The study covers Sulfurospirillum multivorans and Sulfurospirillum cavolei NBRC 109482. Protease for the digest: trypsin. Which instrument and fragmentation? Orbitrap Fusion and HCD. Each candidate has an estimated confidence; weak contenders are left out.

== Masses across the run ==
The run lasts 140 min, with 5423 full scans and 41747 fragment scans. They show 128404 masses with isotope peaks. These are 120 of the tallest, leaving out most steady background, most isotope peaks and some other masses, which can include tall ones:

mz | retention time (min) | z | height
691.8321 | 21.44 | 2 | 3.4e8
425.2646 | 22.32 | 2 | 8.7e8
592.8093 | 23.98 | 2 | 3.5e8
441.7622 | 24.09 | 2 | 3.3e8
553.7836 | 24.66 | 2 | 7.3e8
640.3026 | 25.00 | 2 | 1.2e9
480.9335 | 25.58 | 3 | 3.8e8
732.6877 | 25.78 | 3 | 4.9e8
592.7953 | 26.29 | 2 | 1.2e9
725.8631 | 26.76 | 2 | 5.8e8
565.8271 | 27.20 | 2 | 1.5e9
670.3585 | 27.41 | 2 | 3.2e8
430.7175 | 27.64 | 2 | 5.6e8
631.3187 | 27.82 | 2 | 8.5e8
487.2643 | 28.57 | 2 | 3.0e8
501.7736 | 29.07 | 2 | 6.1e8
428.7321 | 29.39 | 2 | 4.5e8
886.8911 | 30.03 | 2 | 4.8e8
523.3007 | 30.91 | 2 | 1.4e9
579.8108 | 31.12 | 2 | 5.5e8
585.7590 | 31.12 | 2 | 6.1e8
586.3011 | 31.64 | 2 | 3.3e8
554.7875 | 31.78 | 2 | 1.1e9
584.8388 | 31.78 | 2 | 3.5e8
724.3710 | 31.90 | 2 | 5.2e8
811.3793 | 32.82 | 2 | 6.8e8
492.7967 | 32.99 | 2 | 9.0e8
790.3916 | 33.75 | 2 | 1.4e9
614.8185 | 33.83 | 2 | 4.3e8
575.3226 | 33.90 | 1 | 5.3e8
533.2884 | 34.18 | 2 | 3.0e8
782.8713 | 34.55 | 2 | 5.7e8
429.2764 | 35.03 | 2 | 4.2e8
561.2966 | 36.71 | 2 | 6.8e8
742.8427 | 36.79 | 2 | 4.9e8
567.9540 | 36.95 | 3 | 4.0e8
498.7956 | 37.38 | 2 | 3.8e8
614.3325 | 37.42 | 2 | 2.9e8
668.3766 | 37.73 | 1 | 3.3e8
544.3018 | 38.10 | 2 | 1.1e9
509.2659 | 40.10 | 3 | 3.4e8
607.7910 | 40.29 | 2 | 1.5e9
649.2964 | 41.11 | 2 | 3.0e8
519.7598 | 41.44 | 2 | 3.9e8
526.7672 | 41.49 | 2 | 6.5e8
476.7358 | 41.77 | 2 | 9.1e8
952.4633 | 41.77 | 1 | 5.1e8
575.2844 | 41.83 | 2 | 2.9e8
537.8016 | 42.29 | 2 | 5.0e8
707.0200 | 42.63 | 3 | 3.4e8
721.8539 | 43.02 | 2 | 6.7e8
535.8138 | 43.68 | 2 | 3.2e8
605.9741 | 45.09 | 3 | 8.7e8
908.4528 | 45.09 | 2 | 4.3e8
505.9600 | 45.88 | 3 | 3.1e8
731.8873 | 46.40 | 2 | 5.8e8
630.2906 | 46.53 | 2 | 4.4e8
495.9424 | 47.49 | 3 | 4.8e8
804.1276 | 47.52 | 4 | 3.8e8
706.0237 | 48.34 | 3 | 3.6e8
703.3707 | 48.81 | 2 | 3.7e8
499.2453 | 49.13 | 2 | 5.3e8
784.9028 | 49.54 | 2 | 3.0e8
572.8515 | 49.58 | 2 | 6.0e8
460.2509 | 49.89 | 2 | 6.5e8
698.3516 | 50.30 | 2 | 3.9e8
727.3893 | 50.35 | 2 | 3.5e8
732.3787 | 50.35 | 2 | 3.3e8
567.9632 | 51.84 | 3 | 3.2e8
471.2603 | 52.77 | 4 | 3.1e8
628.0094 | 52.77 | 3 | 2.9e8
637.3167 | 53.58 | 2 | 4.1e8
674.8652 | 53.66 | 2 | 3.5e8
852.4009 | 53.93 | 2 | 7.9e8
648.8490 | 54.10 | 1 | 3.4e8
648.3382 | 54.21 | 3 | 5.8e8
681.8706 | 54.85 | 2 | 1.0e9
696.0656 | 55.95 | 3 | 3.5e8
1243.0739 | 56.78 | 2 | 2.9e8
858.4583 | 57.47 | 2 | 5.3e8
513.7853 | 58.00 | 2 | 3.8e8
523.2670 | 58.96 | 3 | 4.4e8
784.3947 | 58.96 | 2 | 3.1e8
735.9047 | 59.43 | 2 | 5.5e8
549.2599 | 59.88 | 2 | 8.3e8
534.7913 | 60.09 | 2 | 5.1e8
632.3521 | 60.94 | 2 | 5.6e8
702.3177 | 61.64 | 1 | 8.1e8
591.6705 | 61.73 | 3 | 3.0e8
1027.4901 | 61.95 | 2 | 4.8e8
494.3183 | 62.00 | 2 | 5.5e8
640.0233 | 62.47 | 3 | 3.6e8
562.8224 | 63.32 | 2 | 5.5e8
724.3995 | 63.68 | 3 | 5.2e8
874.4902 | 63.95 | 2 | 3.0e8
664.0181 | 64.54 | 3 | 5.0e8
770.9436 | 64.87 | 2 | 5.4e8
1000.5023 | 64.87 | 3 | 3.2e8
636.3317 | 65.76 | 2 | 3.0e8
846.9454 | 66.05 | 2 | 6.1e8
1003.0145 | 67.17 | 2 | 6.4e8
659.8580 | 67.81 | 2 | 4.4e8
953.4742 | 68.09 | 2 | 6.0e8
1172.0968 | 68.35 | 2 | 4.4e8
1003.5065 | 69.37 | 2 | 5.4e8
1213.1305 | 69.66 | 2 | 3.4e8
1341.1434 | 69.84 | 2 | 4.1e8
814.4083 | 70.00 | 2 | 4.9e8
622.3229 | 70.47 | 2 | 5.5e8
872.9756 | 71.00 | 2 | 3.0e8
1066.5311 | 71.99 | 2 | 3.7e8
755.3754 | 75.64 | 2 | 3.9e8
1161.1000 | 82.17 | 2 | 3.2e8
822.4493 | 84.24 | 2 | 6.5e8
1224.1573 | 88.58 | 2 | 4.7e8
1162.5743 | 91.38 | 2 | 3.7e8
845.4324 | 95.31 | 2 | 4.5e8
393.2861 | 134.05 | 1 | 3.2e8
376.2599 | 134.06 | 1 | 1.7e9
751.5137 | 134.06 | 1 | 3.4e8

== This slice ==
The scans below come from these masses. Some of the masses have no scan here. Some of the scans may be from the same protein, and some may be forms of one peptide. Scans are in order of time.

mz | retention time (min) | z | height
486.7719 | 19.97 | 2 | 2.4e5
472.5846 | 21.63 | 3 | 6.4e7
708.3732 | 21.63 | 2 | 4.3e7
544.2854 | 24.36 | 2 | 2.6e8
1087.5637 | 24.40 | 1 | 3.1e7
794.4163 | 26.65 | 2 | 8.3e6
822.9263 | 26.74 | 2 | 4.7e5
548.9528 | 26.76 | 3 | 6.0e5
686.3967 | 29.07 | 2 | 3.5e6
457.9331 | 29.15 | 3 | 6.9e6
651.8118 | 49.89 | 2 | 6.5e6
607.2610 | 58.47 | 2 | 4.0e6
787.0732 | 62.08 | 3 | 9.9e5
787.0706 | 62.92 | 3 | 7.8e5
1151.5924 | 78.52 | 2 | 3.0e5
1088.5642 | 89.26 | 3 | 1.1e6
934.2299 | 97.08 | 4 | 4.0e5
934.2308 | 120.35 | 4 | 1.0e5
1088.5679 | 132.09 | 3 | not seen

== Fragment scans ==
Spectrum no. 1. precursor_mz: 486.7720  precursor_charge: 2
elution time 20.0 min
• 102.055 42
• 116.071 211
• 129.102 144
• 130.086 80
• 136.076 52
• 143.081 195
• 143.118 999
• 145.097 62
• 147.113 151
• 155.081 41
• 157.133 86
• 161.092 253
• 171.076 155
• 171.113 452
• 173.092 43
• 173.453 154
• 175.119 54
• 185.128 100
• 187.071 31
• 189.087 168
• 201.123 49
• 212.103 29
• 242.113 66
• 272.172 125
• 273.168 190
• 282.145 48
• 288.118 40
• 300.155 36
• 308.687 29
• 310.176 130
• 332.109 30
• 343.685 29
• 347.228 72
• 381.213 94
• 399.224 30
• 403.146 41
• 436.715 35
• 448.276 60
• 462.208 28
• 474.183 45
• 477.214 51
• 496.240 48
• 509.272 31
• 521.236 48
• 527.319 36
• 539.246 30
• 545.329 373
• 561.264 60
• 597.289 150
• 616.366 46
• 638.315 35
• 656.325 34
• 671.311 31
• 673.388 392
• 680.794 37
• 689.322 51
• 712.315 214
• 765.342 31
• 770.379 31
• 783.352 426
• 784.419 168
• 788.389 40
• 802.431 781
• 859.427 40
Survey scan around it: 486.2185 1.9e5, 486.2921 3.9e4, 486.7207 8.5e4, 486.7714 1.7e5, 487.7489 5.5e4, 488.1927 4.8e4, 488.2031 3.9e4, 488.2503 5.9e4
Plausible peptides:
- AVEGAPTTVK: confident
Marked peaks:
- imm E, 102.055
- y1-H2O, 129.102
- y1-NH3, 130.086
- a2, 143.118
- y1, 147.113
- b2, 171.113
- int EG, 187.071
- int TV, 201.123
- y5^2, 273.168
- b3-H2O, 282.145
- b3, 300.155
- y6^2, 308.687
- y3, 347.228
- int PTTV, 399.224
- y4, 448.276
- y5-H2O, 527.319
- y5, 545.329
- y6, 616.366
- y7, 673.388
- y8-H2O, 784.419
- y8, 802.431

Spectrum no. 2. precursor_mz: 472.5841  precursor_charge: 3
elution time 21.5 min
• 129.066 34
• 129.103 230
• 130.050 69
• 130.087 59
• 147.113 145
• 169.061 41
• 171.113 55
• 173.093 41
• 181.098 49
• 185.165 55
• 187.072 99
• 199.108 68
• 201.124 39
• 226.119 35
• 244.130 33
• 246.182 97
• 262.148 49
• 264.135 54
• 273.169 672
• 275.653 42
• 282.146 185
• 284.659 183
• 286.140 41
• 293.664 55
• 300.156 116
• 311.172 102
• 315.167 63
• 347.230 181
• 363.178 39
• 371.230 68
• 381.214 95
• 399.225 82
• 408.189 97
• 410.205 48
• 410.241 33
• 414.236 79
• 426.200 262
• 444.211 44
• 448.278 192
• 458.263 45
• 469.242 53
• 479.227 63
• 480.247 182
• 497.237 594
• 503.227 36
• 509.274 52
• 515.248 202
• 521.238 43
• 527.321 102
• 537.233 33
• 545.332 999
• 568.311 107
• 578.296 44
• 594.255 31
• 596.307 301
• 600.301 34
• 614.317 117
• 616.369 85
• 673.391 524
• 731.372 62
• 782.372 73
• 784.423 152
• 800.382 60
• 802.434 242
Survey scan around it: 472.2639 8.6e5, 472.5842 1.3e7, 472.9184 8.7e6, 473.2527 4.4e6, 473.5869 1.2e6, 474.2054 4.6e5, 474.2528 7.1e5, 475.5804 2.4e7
Against scan 1, this peptide measures about 443.20 Da heavier. The peaks in common include that scan's y1, y3, y4, y5, y5^2, y6, y7 and y8. Moved by the same mass: that scan's b2 to 614.317 (b6 here).
Plausible peptides:
- EAKDAVEGAPTTVK: confident
Marked peaks:
- int GA, 129.066
- y1-H2O, 129.103
- y1-NH3, 130.087
- y1, 147.113
- int AV, 171.113
- a2, 173.093
- int PT-H2O, 181.098
- int DA, 187.072
- int PT, 199.108
- int TV, 201.124
- int GAP, 226.119
- int KD, 244.130
- y2, 246.182
- y5^2, 273.169
- int AVE-H2O, 282.146
- int DAV, 286.140
- int AVE, 300.156
- b3-H2O, 311.172
- int AKD, 315.167
- y3, 347.230
- b7-H2O^2, 363.178
- int PTTV, 399.225
- int KDAV, 414.236
- b4-H2O, 426.200
- b4, 444.211
- y4, 448.278
- b5-H2O, 497.237
- b5, 515.248
- y5-H2O, 527.321
- y5, 545.332
- b6-H2O, 596.307
- b6, 614.317
- y6, 616.369
- y7, 673.391
- b8-H2O, 782.372
- y8-H2O, 784.423
- b8, 800.382
- y8, 802.434

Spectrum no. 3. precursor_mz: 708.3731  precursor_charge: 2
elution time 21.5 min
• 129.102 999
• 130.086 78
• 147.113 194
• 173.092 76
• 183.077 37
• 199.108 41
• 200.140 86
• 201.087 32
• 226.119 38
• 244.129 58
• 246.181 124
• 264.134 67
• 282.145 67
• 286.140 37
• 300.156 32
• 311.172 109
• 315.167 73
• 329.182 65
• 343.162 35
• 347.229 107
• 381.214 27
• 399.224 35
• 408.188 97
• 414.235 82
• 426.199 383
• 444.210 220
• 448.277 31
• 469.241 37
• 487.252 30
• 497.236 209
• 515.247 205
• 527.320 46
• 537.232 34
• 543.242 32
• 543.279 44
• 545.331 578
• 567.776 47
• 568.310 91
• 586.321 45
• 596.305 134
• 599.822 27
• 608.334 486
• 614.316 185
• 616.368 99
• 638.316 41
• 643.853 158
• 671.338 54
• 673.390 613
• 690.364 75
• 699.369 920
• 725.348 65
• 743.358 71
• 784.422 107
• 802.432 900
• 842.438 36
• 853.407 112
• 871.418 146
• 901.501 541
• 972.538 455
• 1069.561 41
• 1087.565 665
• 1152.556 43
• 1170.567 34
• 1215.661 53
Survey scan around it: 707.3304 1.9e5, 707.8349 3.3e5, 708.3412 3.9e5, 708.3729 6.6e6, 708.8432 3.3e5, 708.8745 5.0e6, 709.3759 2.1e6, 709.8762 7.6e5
Same neutral mass as scan 2, at another charge and at about the same time. The peaks in common include that scan's y1, y2, y3, y4, y5, y6, y7 and y8.
Plausible peptides:
- EAKDAVEGAPTTVK: confident
Marked peaks:
- y1-H2O, 129.102
- y1-NH3, 130.086
- y1, 147.113
- a2, 173.092
- b2-H2O, 183.077
- int PT, 199.108
- int AK, 200.140
- b2, 201.087
- int GAP, 226.119
- int KD, 244.129
- y2, 246.181
- int AVE-H2O, 282.145
- int DAV, 286.140
- int AVE, 300.156
- b3-H2O, 311.172
- int AKD, 315.167
- b3, 329.182
- y3, 347.229
- int PTTV, 399.224
- int KDAV, 414.235
- b4-H2O, 426.199
- b4, 444.210
- y4, 448.277
- a5, 487.252
- b5-H2O, 497.236
- b5, 515.247
- y5-H2O, 527.320
- y5, 545.331
- a6, 586.321
- b6-H2O, 596.305
- y12-NH3^2, 599.822
- y12^2, 608.334
- b6, 614.316
- y6, 616.368
- y13^2, 643.853
- y7, 673.390
- p-H2O^2, 699.369
- b7-H2O, 725.348
- b7, 743.358
- y8-H2O, 784.422
- y8, 802.432
- b9-H2O, 853.407
- b9, 871.418
- y9, 901.501
- y10, 972.538
- y11-H2O, 1069.561
- y11, 1087.565
- b12-H2O, 1152.556
- b12, 1170.567
- y12, 1215.661

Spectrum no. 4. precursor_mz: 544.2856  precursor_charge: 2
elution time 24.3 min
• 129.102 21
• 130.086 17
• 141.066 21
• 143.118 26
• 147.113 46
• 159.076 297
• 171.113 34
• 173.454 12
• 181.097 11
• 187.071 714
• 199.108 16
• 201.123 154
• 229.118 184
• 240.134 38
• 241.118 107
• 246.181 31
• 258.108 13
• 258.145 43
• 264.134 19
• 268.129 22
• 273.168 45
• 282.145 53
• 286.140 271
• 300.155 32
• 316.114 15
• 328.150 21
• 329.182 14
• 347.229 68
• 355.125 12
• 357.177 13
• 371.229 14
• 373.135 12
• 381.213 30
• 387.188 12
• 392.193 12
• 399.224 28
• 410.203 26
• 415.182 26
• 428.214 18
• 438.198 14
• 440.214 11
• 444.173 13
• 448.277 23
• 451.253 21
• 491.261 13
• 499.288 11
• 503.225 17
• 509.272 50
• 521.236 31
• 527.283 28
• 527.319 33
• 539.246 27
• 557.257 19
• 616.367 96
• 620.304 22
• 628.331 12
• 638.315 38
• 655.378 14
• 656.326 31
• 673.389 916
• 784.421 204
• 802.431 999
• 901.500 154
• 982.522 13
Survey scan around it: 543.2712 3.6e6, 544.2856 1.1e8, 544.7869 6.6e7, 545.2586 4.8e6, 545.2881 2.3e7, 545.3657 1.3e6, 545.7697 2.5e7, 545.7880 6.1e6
Compared with scan 1, this peptide measures about 115.03 Da heavier. Shared peaks include scan 1's y1, y3, y4, y5^2, y6, y7 and y8. Moved by the same mass: scan 1's b2 to 286.140 (b3 here), b3 to 415.182 (b4 here).
Plausible peptides:
- DAVEGAPTTVK: confident
Marked peaks:
- y1-H2O, 129.102
- y1-NH3, 130.086
- int AV-CO, 143.118
- y1, 147.113
- a2, 159.076
- int AV, 171.113
- int PT-H2O, 181.097
- b2, 187.071
- int PT, 199.108
- int TV, 201.123
- int VE, 229.118
- y2, 246.181
- int EGA, 258.108
- a3, 258.145
- b3-H2O, 268.129
- y5^2, 273.168
- int AVE-H2O, 282.145
- b3, 286.140
- int AVE, 300.155
- y3, 347.229
- int AVEG, 357.177
- a4, 387.188
- int PTTV, 399.224
- b4, 415.182
- y4, 448.277
- y9^2, 451.253
- y5-H2O, 527.319
- y6, 616.367
- y7-H2O, 655.378
- y7, 673.389
- y8-H2O, 784.421
- y8, 802.431
- y9, 901.500

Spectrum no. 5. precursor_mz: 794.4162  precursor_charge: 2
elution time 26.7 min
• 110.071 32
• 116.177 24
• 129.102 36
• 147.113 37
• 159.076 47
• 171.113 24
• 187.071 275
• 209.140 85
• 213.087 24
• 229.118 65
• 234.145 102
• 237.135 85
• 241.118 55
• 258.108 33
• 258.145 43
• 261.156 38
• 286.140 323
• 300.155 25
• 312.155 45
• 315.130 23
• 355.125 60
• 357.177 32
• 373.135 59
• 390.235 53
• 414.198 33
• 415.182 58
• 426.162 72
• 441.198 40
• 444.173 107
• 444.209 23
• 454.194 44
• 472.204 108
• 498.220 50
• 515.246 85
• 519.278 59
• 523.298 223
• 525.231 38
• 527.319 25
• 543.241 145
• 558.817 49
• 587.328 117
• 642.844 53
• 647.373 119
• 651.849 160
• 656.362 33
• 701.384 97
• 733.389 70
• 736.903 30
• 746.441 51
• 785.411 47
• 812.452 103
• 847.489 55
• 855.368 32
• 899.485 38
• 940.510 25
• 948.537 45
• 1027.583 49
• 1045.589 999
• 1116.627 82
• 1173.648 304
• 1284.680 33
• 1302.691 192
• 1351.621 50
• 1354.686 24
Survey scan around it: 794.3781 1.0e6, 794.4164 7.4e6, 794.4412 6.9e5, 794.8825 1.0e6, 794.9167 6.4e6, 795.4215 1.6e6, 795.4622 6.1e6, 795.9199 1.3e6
Compared with scan 4, this peptide measures about 500.26 Da heavier. The peaks in common include scan 4's b2, b3, b4 and y1. Moved by the same mass, divided by the ion's charge: that scan's y2 to 746.441 (y7 here), y3 to 847.489 (y8 here), y4 to 948.537 (y9 here), y5^2 to 523.298 (y10^2 here), y6 to 1116.627 (y11 here).
Plausible peptides:
- DAVEGAPTTVKEGVSK: confident
Marked peaks:
- y1-H2O, 129.102
- y1, 147.113
- a2, 159.076
- int AV, 171.113
- b2, 187.071
- int VE, 229.118
- y2, 234.145
- int EGA, 258.108
- a3, 258.145
- b3, 286.140
- int AVE, 300.155
- int AVEG, 357.177
- y4, 390.235
- b4, 415.182
- a5, 444.209
- b5-H2O, 454.194
- b5, 472.204
- a6, 515.246
- y5, 519.278
- y10^2, 523.298
- b6-H2O, 525.231
- int PTTVK, 527.319
- b6, 543.241
- y11^2, 558.817
- y12^2, 587.328
- y13-H2O^2, 642.844
- y6, 647.373
- y13^2, 651.849
- int PTTVKE, 656.362
- y14^2, 701.384
- y15^2, 736.903
- y7, 746.441
- p-H2O^2, 785.411
- y8, 847.489
- y9, 948.537
- y10-H2O, 1027.583
- y10, 1045.589
- y11, 1116.627
- y12, 1173.648
- y13-H2O, 1284.680
- y13, 1302.691
- b14, 1354.686

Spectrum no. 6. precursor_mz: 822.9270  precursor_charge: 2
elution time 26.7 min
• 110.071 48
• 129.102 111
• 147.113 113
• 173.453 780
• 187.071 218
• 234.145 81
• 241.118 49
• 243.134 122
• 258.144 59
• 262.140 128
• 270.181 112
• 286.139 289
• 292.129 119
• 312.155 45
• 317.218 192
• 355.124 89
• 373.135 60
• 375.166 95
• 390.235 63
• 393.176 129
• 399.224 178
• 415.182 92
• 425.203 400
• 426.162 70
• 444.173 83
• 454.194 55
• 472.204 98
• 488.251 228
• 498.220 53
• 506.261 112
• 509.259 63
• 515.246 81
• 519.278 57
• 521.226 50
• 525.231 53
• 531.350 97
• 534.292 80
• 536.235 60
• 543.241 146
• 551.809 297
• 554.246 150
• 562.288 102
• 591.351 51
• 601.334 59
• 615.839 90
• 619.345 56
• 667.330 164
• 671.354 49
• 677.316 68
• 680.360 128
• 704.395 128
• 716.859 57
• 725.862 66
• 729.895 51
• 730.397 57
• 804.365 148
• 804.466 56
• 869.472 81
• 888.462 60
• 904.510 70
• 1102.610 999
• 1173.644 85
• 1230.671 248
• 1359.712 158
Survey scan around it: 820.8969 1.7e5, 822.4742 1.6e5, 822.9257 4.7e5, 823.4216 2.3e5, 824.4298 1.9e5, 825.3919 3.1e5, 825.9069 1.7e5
Against scan 5, the neutral mass is about 57.02 Da heavier. Shared peaks include that scan's b3, b4, b5, b6, y1, y2, y4 and y5. Shifted by that mass, divided by the ion's charge: scan 5's y6 to 704.395, y8 to 904.510, y10 to 1102.610, y10^2 to 551.809, y11 to 1173.644.
Plausible peptides:
- DAVEGAPTTVK[Carbamidomethyl]EGVSK: probable
Marked peaks:
- y1-H2O, 129.102
- y1, 147.113
- b2, 187.071
- y2, 234.145
- a3, 258.144
- b3, 286.139
- y4, 390.235
- int PTTV, 399.224
- b4, 415.182
- b5-H2O, 454.194
- b5, 472.204
- a6, 515.246
- y5, 519.278
- b6-H2O, 525.231
- b6, 543.241
- y10^2, 551.809
- y12^2, 615.839
- y13-H2O^2, 671.354
- y13^2, 680.360
- y6, 704.395
- y14^2, 729.895
- y14^2 iso1, 730.397
- y8, 904.510
- y10, 1102.610
- y11, 1173.644
- y12, 1230.671
- y13, 1359.712

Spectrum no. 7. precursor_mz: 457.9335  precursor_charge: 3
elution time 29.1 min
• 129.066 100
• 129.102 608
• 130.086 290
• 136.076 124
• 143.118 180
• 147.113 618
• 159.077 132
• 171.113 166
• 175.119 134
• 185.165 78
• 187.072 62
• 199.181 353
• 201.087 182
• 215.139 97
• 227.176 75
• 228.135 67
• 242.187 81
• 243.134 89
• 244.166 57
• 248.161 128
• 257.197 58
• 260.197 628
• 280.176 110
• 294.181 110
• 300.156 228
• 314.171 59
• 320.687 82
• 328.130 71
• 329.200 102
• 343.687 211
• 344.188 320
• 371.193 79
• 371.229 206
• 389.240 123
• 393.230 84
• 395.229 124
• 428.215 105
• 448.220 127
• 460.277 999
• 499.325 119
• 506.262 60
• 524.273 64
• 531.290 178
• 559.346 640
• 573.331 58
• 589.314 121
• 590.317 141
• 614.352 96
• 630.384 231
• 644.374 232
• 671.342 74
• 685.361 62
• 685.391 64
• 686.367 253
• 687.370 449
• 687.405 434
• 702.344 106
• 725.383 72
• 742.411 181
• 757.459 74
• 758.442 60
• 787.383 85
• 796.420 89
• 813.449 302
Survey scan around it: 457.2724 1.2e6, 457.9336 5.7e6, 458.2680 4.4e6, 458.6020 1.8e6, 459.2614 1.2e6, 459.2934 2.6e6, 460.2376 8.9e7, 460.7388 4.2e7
Plausible peptides:
- KKLEDAGAVAEIK: confident
Marked peaks:
- int AG, 129.066
- b2^2, 129.102
- y1-NH3, 130.086
- int AV-CO, 143.118
- y1, 147.113
- int DA-CO, 159.077
- int AV, 171.113
- int DA, 187.072
- int AE, 201.087
- int LE-CO, 215.139
- int GAV, 228.135
- y2-H2O, 242.187
- int LE, 243.134
- b2, 257.197
- y2, 260.197
- y5^2, 280.176
- int VAE, 300.156
- int AEI, 314.171
- int AVAE, 371.193
- y3-H2O, 371.229
- y3, 389.240
- y4, 460.277
- b4, 499.325
- y5, 559.346
- b5, 614.352
- y6, 630.384
- b6, 685.391
- y7, 687.405
- b7-NH3, 725.383
- b7, 742.411
- y8, 758.442
- b8-NH3, 796.420
- b8, 813.449

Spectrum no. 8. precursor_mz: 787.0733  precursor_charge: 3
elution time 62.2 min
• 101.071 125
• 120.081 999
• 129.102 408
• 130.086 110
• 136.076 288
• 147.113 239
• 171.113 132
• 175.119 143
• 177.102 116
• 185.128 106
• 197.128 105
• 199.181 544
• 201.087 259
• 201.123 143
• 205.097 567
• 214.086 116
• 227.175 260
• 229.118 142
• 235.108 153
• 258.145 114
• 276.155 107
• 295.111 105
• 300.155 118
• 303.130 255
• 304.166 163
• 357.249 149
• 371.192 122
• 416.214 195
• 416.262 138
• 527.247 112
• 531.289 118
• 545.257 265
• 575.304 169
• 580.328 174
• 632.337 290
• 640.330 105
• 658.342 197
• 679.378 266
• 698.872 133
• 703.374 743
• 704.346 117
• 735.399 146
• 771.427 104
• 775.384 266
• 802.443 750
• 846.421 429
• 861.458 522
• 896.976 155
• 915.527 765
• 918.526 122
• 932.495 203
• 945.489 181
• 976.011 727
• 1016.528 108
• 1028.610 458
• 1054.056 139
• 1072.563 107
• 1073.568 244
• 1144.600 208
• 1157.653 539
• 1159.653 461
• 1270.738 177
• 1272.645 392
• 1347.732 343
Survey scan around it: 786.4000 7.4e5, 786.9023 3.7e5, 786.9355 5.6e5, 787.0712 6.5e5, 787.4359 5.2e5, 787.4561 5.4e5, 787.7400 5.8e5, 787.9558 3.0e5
Plausible peptides:
- FGVSAAPVM[Carbamidomethyl]VAGAGAAVAAEAVEEK: likely
Marked peaks:
- imm F, 120.081
- y1-H2O, 129.102
- y1-NH3, 130.086
- y1, 147.113
- a2, 177.102
- b2, 205.097
- y2-H2O, 258.145
- y2, 276.155
- int EAV, 300.155
- b3, 304.166
- int VAAE, 371.192
- y5, 575.304
- y6, 704.346
- y7, 775.384
- y8, 846.421
- y9, 945.489
- y21-H2O^2, 976.011
- b10, 1016.528
- b14, 1272.645

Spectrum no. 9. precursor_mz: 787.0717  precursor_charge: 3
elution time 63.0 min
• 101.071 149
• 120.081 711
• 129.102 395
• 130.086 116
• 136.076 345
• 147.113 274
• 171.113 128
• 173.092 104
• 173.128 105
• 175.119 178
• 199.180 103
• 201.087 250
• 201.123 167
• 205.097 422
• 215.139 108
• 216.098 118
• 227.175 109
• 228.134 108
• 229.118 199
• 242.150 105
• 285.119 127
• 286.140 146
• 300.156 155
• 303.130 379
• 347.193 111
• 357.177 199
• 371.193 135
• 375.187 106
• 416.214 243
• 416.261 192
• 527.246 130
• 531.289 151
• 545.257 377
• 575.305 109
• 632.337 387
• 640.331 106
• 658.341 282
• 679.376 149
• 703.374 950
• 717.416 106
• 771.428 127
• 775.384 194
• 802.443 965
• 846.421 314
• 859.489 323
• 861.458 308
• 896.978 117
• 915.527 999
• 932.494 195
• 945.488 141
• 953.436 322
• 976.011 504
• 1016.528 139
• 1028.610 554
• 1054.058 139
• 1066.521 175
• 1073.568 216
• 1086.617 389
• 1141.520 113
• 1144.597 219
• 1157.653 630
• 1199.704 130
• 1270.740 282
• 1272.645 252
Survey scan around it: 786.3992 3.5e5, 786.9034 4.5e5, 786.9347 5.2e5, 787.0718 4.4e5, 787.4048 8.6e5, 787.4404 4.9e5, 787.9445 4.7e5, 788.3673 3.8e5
Plausible peptides:
- FGVSAAPVM[Carbamidomethyl]VAGAGAAVAAEAVEEK: unlikely
Marked peaks:
- imm F, 120.081
- y1-H2O, 129.102
- y1-NH3, 130.086
- y1, 147.113
- b2, 205.097
- int VAG, 228.134
- int AAV, 242.150
- int EAV, 300.156
- int VAAE, 371.193
- y5, 575.305
- y7, 775.384
- y8, 846.421
- y9, 945.488
- y21-H2O^2, 976.011
- b10, 1016.528
- b14, 1272.645

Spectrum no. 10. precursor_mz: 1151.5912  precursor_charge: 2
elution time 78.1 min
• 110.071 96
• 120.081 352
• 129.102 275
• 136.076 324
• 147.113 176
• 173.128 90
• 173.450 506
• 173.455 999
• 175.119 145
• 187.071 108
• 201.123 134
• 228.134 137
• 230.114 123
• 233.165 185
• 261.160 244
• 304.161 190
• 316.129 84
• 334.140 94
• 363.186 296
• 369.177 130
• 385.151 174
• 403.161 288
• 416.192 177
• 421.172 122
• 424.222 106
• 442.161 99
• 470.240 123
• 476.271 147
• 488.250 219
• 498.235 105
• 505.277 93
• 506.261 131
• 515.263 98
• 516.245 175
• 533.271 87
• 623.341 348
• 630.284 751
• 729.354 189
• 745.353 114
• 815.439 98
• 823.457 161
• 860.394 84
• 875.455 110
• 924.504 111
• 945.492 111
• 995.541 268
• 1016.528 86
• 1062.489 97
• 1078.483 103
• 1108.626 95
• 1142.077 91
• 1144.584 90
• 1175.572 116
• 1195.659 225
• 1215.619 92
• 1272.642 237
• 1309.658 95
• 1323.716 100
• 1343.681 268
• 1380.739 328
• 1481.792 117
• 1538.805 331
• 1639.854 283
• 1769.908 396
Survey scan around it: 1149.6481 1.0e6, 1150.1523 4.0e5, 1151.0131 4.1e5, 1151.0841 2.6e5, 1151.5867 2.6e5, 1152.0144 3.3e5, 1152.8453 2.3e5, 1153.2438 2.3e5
Plausible peptides:
- FGVSAAPVMVAGAGAAVAAEAVEEK: probable
Marked peaks:
- imm F, 120.081
- y1-H2O, 129.102
- y1, 147.113
- a6, 505.277
- b6-H2O, 515.263
- b6, 533.271
- y9, 945.492
- y10, 1016.528
- y12, 1144.584
- b14, 1215.619
- y14, 1272.642
- y15, 1343.681
- y19, 1769.908
Probable co-eluting peptide: EGFSIQTGTGGASLATTVFLSEK (2+), giving b2 187.071, b3 334.140, y3 363.186, b4 421.172, y4 476.271, y5 623.341, y7 823.457, y8 924.504, y9 995.541, y10 1108.626, y11 1195.659, y13 1323.716, y14 1380.739, y15 1481.792, y16 1538.805, y17 1639.854

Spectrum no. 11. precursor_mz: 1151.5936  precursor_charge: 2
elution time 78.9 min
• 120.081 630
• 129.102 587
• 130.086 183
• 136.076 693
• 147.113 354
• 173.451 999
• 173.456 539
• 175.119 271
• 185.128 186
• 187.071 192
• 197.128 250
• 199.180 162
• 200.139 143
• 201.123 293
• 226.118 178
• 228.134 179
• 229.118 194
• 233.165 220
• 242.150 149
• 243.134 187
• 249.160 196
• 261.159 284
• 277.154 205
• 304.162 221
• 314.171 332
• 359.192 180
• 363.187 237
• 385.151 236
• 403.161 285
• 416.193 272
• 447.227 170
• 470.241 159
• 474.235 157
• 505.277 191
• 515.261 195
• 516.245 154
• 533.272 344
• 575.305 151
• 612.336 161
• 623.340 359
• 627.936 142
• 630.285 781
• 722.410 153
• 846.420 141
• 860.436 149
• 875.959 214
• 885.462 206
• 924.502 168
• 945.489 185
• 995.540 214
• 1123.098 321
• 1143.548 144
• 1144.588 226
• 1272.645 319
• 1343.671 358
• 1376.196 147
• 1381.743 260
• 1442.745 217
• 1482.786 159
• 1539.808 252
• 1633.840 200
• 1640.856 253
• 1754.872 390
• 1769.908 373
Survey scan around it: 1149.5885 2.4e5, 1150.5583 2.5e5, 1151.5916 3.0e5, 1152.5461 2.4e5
The same precursor as scan 10. The peaks in common include that scan's b6, y1, y9, y12, y14, y15 and y19.
Plausible peptides:
- FGVSAAPVMVAGAGAAVAAEAVEEK: probable
Marked peaks:
- imm F, 120.081
- y1-H2O, 129.102
- y1-NH3, 130.086
- y1, 147.113
- int VAG, 228.134
- int AAV, 242.150
- b3, 304.162
- a6, 505.277
- b6-H2O, 515.261
- b6, 533.272
- y5, 575.305
- y8, 846.420
- b9, 860.436
- y19^2, 885.462
- y9, 945.489
- y12, 1144.588
- y14, 1272.645
- y15, 1343.671
- y16, 1442.745
- y19, 1769.908

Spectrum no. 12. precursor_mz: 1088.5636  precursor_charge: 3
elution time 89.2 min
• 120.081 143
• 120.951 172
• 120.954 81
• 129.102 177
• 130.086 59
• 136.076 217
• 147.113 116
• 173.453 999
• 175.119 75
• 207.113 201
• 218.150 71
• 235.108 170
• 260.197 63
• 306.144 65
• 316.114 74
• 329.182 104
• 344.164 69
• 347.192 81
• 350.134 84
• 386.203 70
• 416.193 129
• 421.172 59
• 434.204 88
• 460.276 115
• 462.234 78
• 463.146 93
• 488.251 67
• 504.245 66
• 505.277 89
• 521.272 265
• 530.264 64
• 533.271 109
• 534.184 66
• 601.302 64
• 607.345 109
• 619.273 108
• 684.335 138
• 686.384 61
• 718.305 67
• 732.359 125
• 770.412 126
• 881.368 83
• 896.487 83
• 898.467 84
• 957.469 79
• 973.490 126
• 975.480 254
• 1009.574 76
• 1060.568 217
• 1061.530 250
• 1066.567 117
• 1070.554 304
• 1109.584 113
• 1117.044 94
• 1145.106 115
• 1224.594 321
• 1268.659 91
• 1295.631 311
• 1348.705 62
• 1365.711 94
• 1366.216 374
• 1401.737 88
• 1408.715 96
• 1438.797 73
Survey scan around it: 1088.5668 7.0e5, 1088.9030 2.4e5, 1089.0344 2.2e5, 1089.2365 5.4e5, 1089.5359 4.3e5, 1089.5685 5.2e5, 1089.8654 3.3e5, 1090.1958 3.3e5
Compared with scan 11, this peptide measures about 961.50 Da heavier. Shared peaks include scan 11's b6 and y1. Shifted by that mass, divided by the ion's charge: that scan's y19^2 to 1366.216 (y27^2 here).
Plausible peptides:
- FGVSAAPVM[Oxidation]VAGAGAAVAAEAVEEKTEFDVILK: possible
Marked peaks:
- imm F, 120.081
- y1-H2O, 129.102
- y1-NH3, 130.086
- y1, 147.113
- y2, 260.197
- b5, 462.234
- a6, 505.277
- b6, 533.271
- y22^2, 1109.584
- y23^2, 1145.106
- y27^2, 1366.216
- y28^2, 1401.737

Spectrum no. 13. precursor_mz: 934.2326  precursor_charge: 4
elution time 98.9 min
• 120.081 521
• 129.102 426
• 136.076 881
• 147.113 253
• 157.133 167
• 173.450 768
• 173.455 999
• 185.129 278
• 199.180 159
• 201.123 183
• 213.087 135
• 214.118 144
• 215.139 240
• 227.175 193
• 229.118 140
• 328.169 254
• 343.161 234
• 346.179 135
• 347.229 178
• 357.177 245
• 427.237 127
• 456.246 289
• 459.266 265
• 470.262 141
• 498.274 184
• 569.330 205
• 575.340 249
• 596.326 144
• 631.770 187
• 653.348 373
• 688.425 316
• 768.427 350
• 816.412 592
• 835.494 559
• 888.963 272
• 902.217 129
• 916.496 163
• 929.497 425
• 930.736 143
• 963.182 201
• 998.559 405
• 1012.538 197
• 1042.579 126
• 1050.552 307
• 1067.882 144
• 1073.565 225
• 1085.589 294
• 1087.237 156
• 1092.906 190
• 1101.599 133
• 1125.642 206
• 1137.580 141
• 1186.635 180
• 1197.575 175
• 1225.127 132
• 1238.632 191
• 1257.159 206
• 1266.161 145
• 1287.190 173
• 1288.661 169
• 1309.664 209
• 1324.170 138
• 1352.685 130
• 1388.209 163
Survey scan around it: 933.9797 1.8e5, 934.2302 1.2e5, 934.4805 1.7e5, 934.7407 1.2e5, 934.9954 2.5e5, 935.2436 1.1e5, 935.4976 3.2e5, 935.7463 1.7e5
Plausible peptides:
- FGVSAAPVMVAGAGAAVAAEAVEEKTEFDVILKDGGEK: possible
Marked peaks:
- imm F, 120.081
- y1-H2O, 129.102
- y1, 147.113
- b11-H2O, 1012.538
- y32^3, 1067.882
- y10, 1073.565
- y25^2, 1288.661
- y26^2, 1324.170
- y27^2, 1352.685
- y28^2, 1388.209

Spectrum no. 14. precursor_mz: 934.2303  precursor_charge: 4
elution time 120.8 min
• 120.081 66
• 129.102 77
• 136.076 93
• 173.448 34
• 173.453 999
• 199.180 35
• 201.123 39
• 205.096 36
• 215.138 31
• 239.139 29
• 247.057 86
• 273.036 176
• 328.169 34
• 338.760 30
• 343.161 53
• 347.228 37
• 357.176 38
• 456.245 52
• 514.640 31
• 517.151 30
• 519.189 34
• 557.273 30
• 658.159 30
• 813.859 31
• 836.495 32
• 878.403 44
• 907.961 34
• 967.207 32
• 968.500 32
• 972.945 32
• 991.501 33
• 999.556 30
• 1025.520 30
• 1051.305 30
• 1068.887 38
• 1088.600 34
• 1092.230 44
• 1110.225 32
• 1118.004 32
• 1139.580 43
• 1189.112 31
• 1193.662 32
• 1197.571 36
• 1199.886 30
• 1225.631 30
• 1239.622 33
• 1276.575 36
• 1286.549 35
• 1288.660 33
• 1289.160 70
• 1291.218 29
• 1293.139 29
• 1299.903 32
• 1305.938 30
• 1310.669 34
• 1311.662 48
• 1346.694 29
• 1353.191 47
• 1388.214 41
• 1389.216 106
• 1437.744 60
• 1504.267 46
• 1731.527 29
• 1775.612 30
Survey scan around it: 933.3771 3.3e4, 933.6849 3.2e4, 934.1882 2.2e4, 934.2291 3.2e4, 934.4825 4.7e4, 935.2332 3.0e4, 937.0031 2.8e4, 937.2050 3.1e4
Plausible peptides:
- FGVSAAPVMVAGAGAAVAAEAVEEKTEFDVILKDGGEK: possible
Marked peaks:
- imm F, 120.081
- y1-H2O, 129.102
- b2, 205.096
- y17^2, 968.500
- y21^2, 1139.580
- y22^2, 1189.112
- y25^2, 1288.660
- y25^2 iso1, 1289.160
- y28^2, 1388.214
- y29^2, 1437.744

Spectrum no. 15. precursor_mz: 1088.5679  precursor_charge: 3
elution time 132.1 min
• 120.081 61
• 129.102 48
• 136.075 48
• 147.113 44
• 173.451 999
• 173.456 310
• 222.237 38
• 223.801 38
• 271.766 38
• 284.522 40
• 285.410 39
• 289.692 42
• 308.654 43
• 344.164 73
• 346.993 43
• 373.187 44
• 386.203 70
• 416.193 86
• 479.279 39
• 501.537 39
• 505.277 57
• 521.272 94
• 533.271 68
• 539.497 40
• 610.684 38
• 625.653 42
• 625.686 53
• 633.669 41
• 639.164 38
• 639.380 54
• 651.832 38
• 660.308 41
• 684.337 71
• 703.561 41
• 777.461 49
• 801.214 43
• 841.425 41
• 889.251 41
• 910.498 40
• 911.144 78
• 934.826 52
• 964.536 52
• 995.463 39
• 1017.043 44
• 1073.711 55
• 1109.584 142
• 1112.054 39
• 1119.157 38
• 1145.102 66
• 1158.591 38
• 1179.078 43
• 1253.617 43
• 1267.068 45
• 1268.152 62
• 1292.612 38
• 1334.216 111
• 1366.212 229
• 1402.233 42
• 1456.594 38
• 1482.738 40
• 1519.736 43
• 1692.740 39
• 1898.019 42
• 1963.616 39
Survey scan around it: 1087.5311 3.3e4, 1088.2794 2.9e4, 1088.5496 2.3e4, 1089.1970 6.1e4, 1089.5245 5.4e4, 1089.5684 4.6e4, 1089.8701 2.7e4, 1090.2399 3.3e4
Against scan 11, this peptide measures about 961.51 Da heavier. The peaks in common include scan 11's b6 and y1. Shifted by that mass, divided by the ion's charge: that scan's y19^2 to 1366.212 (y27^2 here).
Plausible peptides:
- FGVSAAPVM[Oxidation]VAGAGAAVAAEAVEEKTEFDVILK: possible
Marked peaks:
- imm F, 120.081
- y1-H2O, 129.102
- y1, 147.113
- b4-H2O, 373.187
- a6, 505.277
- b6, 533.271
- y8, 964.536
- y19^2, 1017.043
- y22^2, 1109.584
- y23^2, 1145.102
- y25^2, 1268.152
- y27-CH4SO^2, 1334.216
- y27^2, 1366.212

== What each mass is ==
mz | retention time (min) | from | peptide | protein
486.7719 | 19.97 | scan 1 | AVEGAPTTVK | rplL
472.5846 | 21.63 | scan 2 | EAKDAVEGAPTTVK | rplL
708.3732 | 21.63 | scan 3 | EAKDAVEGAPTTVK | rplL
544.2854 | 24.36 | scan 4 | DAVEGAPTTVK | rplL
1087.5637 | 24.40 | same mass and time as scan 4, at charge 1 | DAVEGAPTTVK | rplL
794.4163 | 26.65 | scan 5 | DAVEGAPTTVKEGVSK | rplL
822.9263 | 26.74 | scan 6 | DAVEGAPTTVK[Carbamidomethyl]EGVSK | rplL
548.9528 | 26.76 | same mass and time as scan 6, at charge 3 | DAVEGAPTTVK[Carbamidomethyl]EGVSK | rplL
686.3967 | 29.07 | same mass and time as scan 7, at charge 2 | KKLEDAGAVAEIK | rplL
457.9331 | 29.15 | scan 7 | KKLEDAGAVAEIK | rplL
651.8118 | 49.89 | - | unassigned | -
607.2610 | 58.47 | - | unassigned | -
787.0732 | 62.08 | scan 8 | FGVSAAPVM[Carbamidomethyl]VAGAGAAVAAEAVEEK (uncertain) | rplL, if the peptide is right
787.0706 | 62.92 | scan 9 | FGVSAAPVM[Carbamidomethyl]VAGAGAAVAAEAVEEK (only a guess) | rplL, if the peptide is right
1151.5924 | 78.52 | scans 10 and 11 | FGVSAAPVMVAGAGAAVAAEAVEEK | rplL
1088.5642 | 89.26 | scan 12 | FGVSAAPVM[Oxidation]VAGAGAAVAAEAVEEKTEFDVILK (uncertain) | rplL, if the peptide is right
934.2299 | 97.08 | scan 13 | FGVSAAPVMVAGAGAAVAAEAVEEKTEFDVILKDGGEK (uncertain) | rplL, if the peptide is right
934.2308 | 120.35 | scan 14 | FGVSAAPVMVAGAGAAVAAEAVEEKTEFDVILKDGGEK (uncertain) | rplL, if the peptide is right
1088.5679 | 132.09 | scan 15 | FGVSAAPVM[Oxidation]VAGAGAAVAAEAVEEKTEFDVILK (uncertain) | rplL, if the peptide is right

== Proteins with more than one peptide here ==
- Scans 1, 2, 3, 4, 5, 6, 7, 10 and 11: 6 peptides of Large ribosomal subunit protein bL12 (rplL, A0AA86DYU0). These scans cover residues 31-55, 86-104 and 112-124 of its 124 residues. Scans 8, 9, 12, 13, 14 and 15 may belong here too.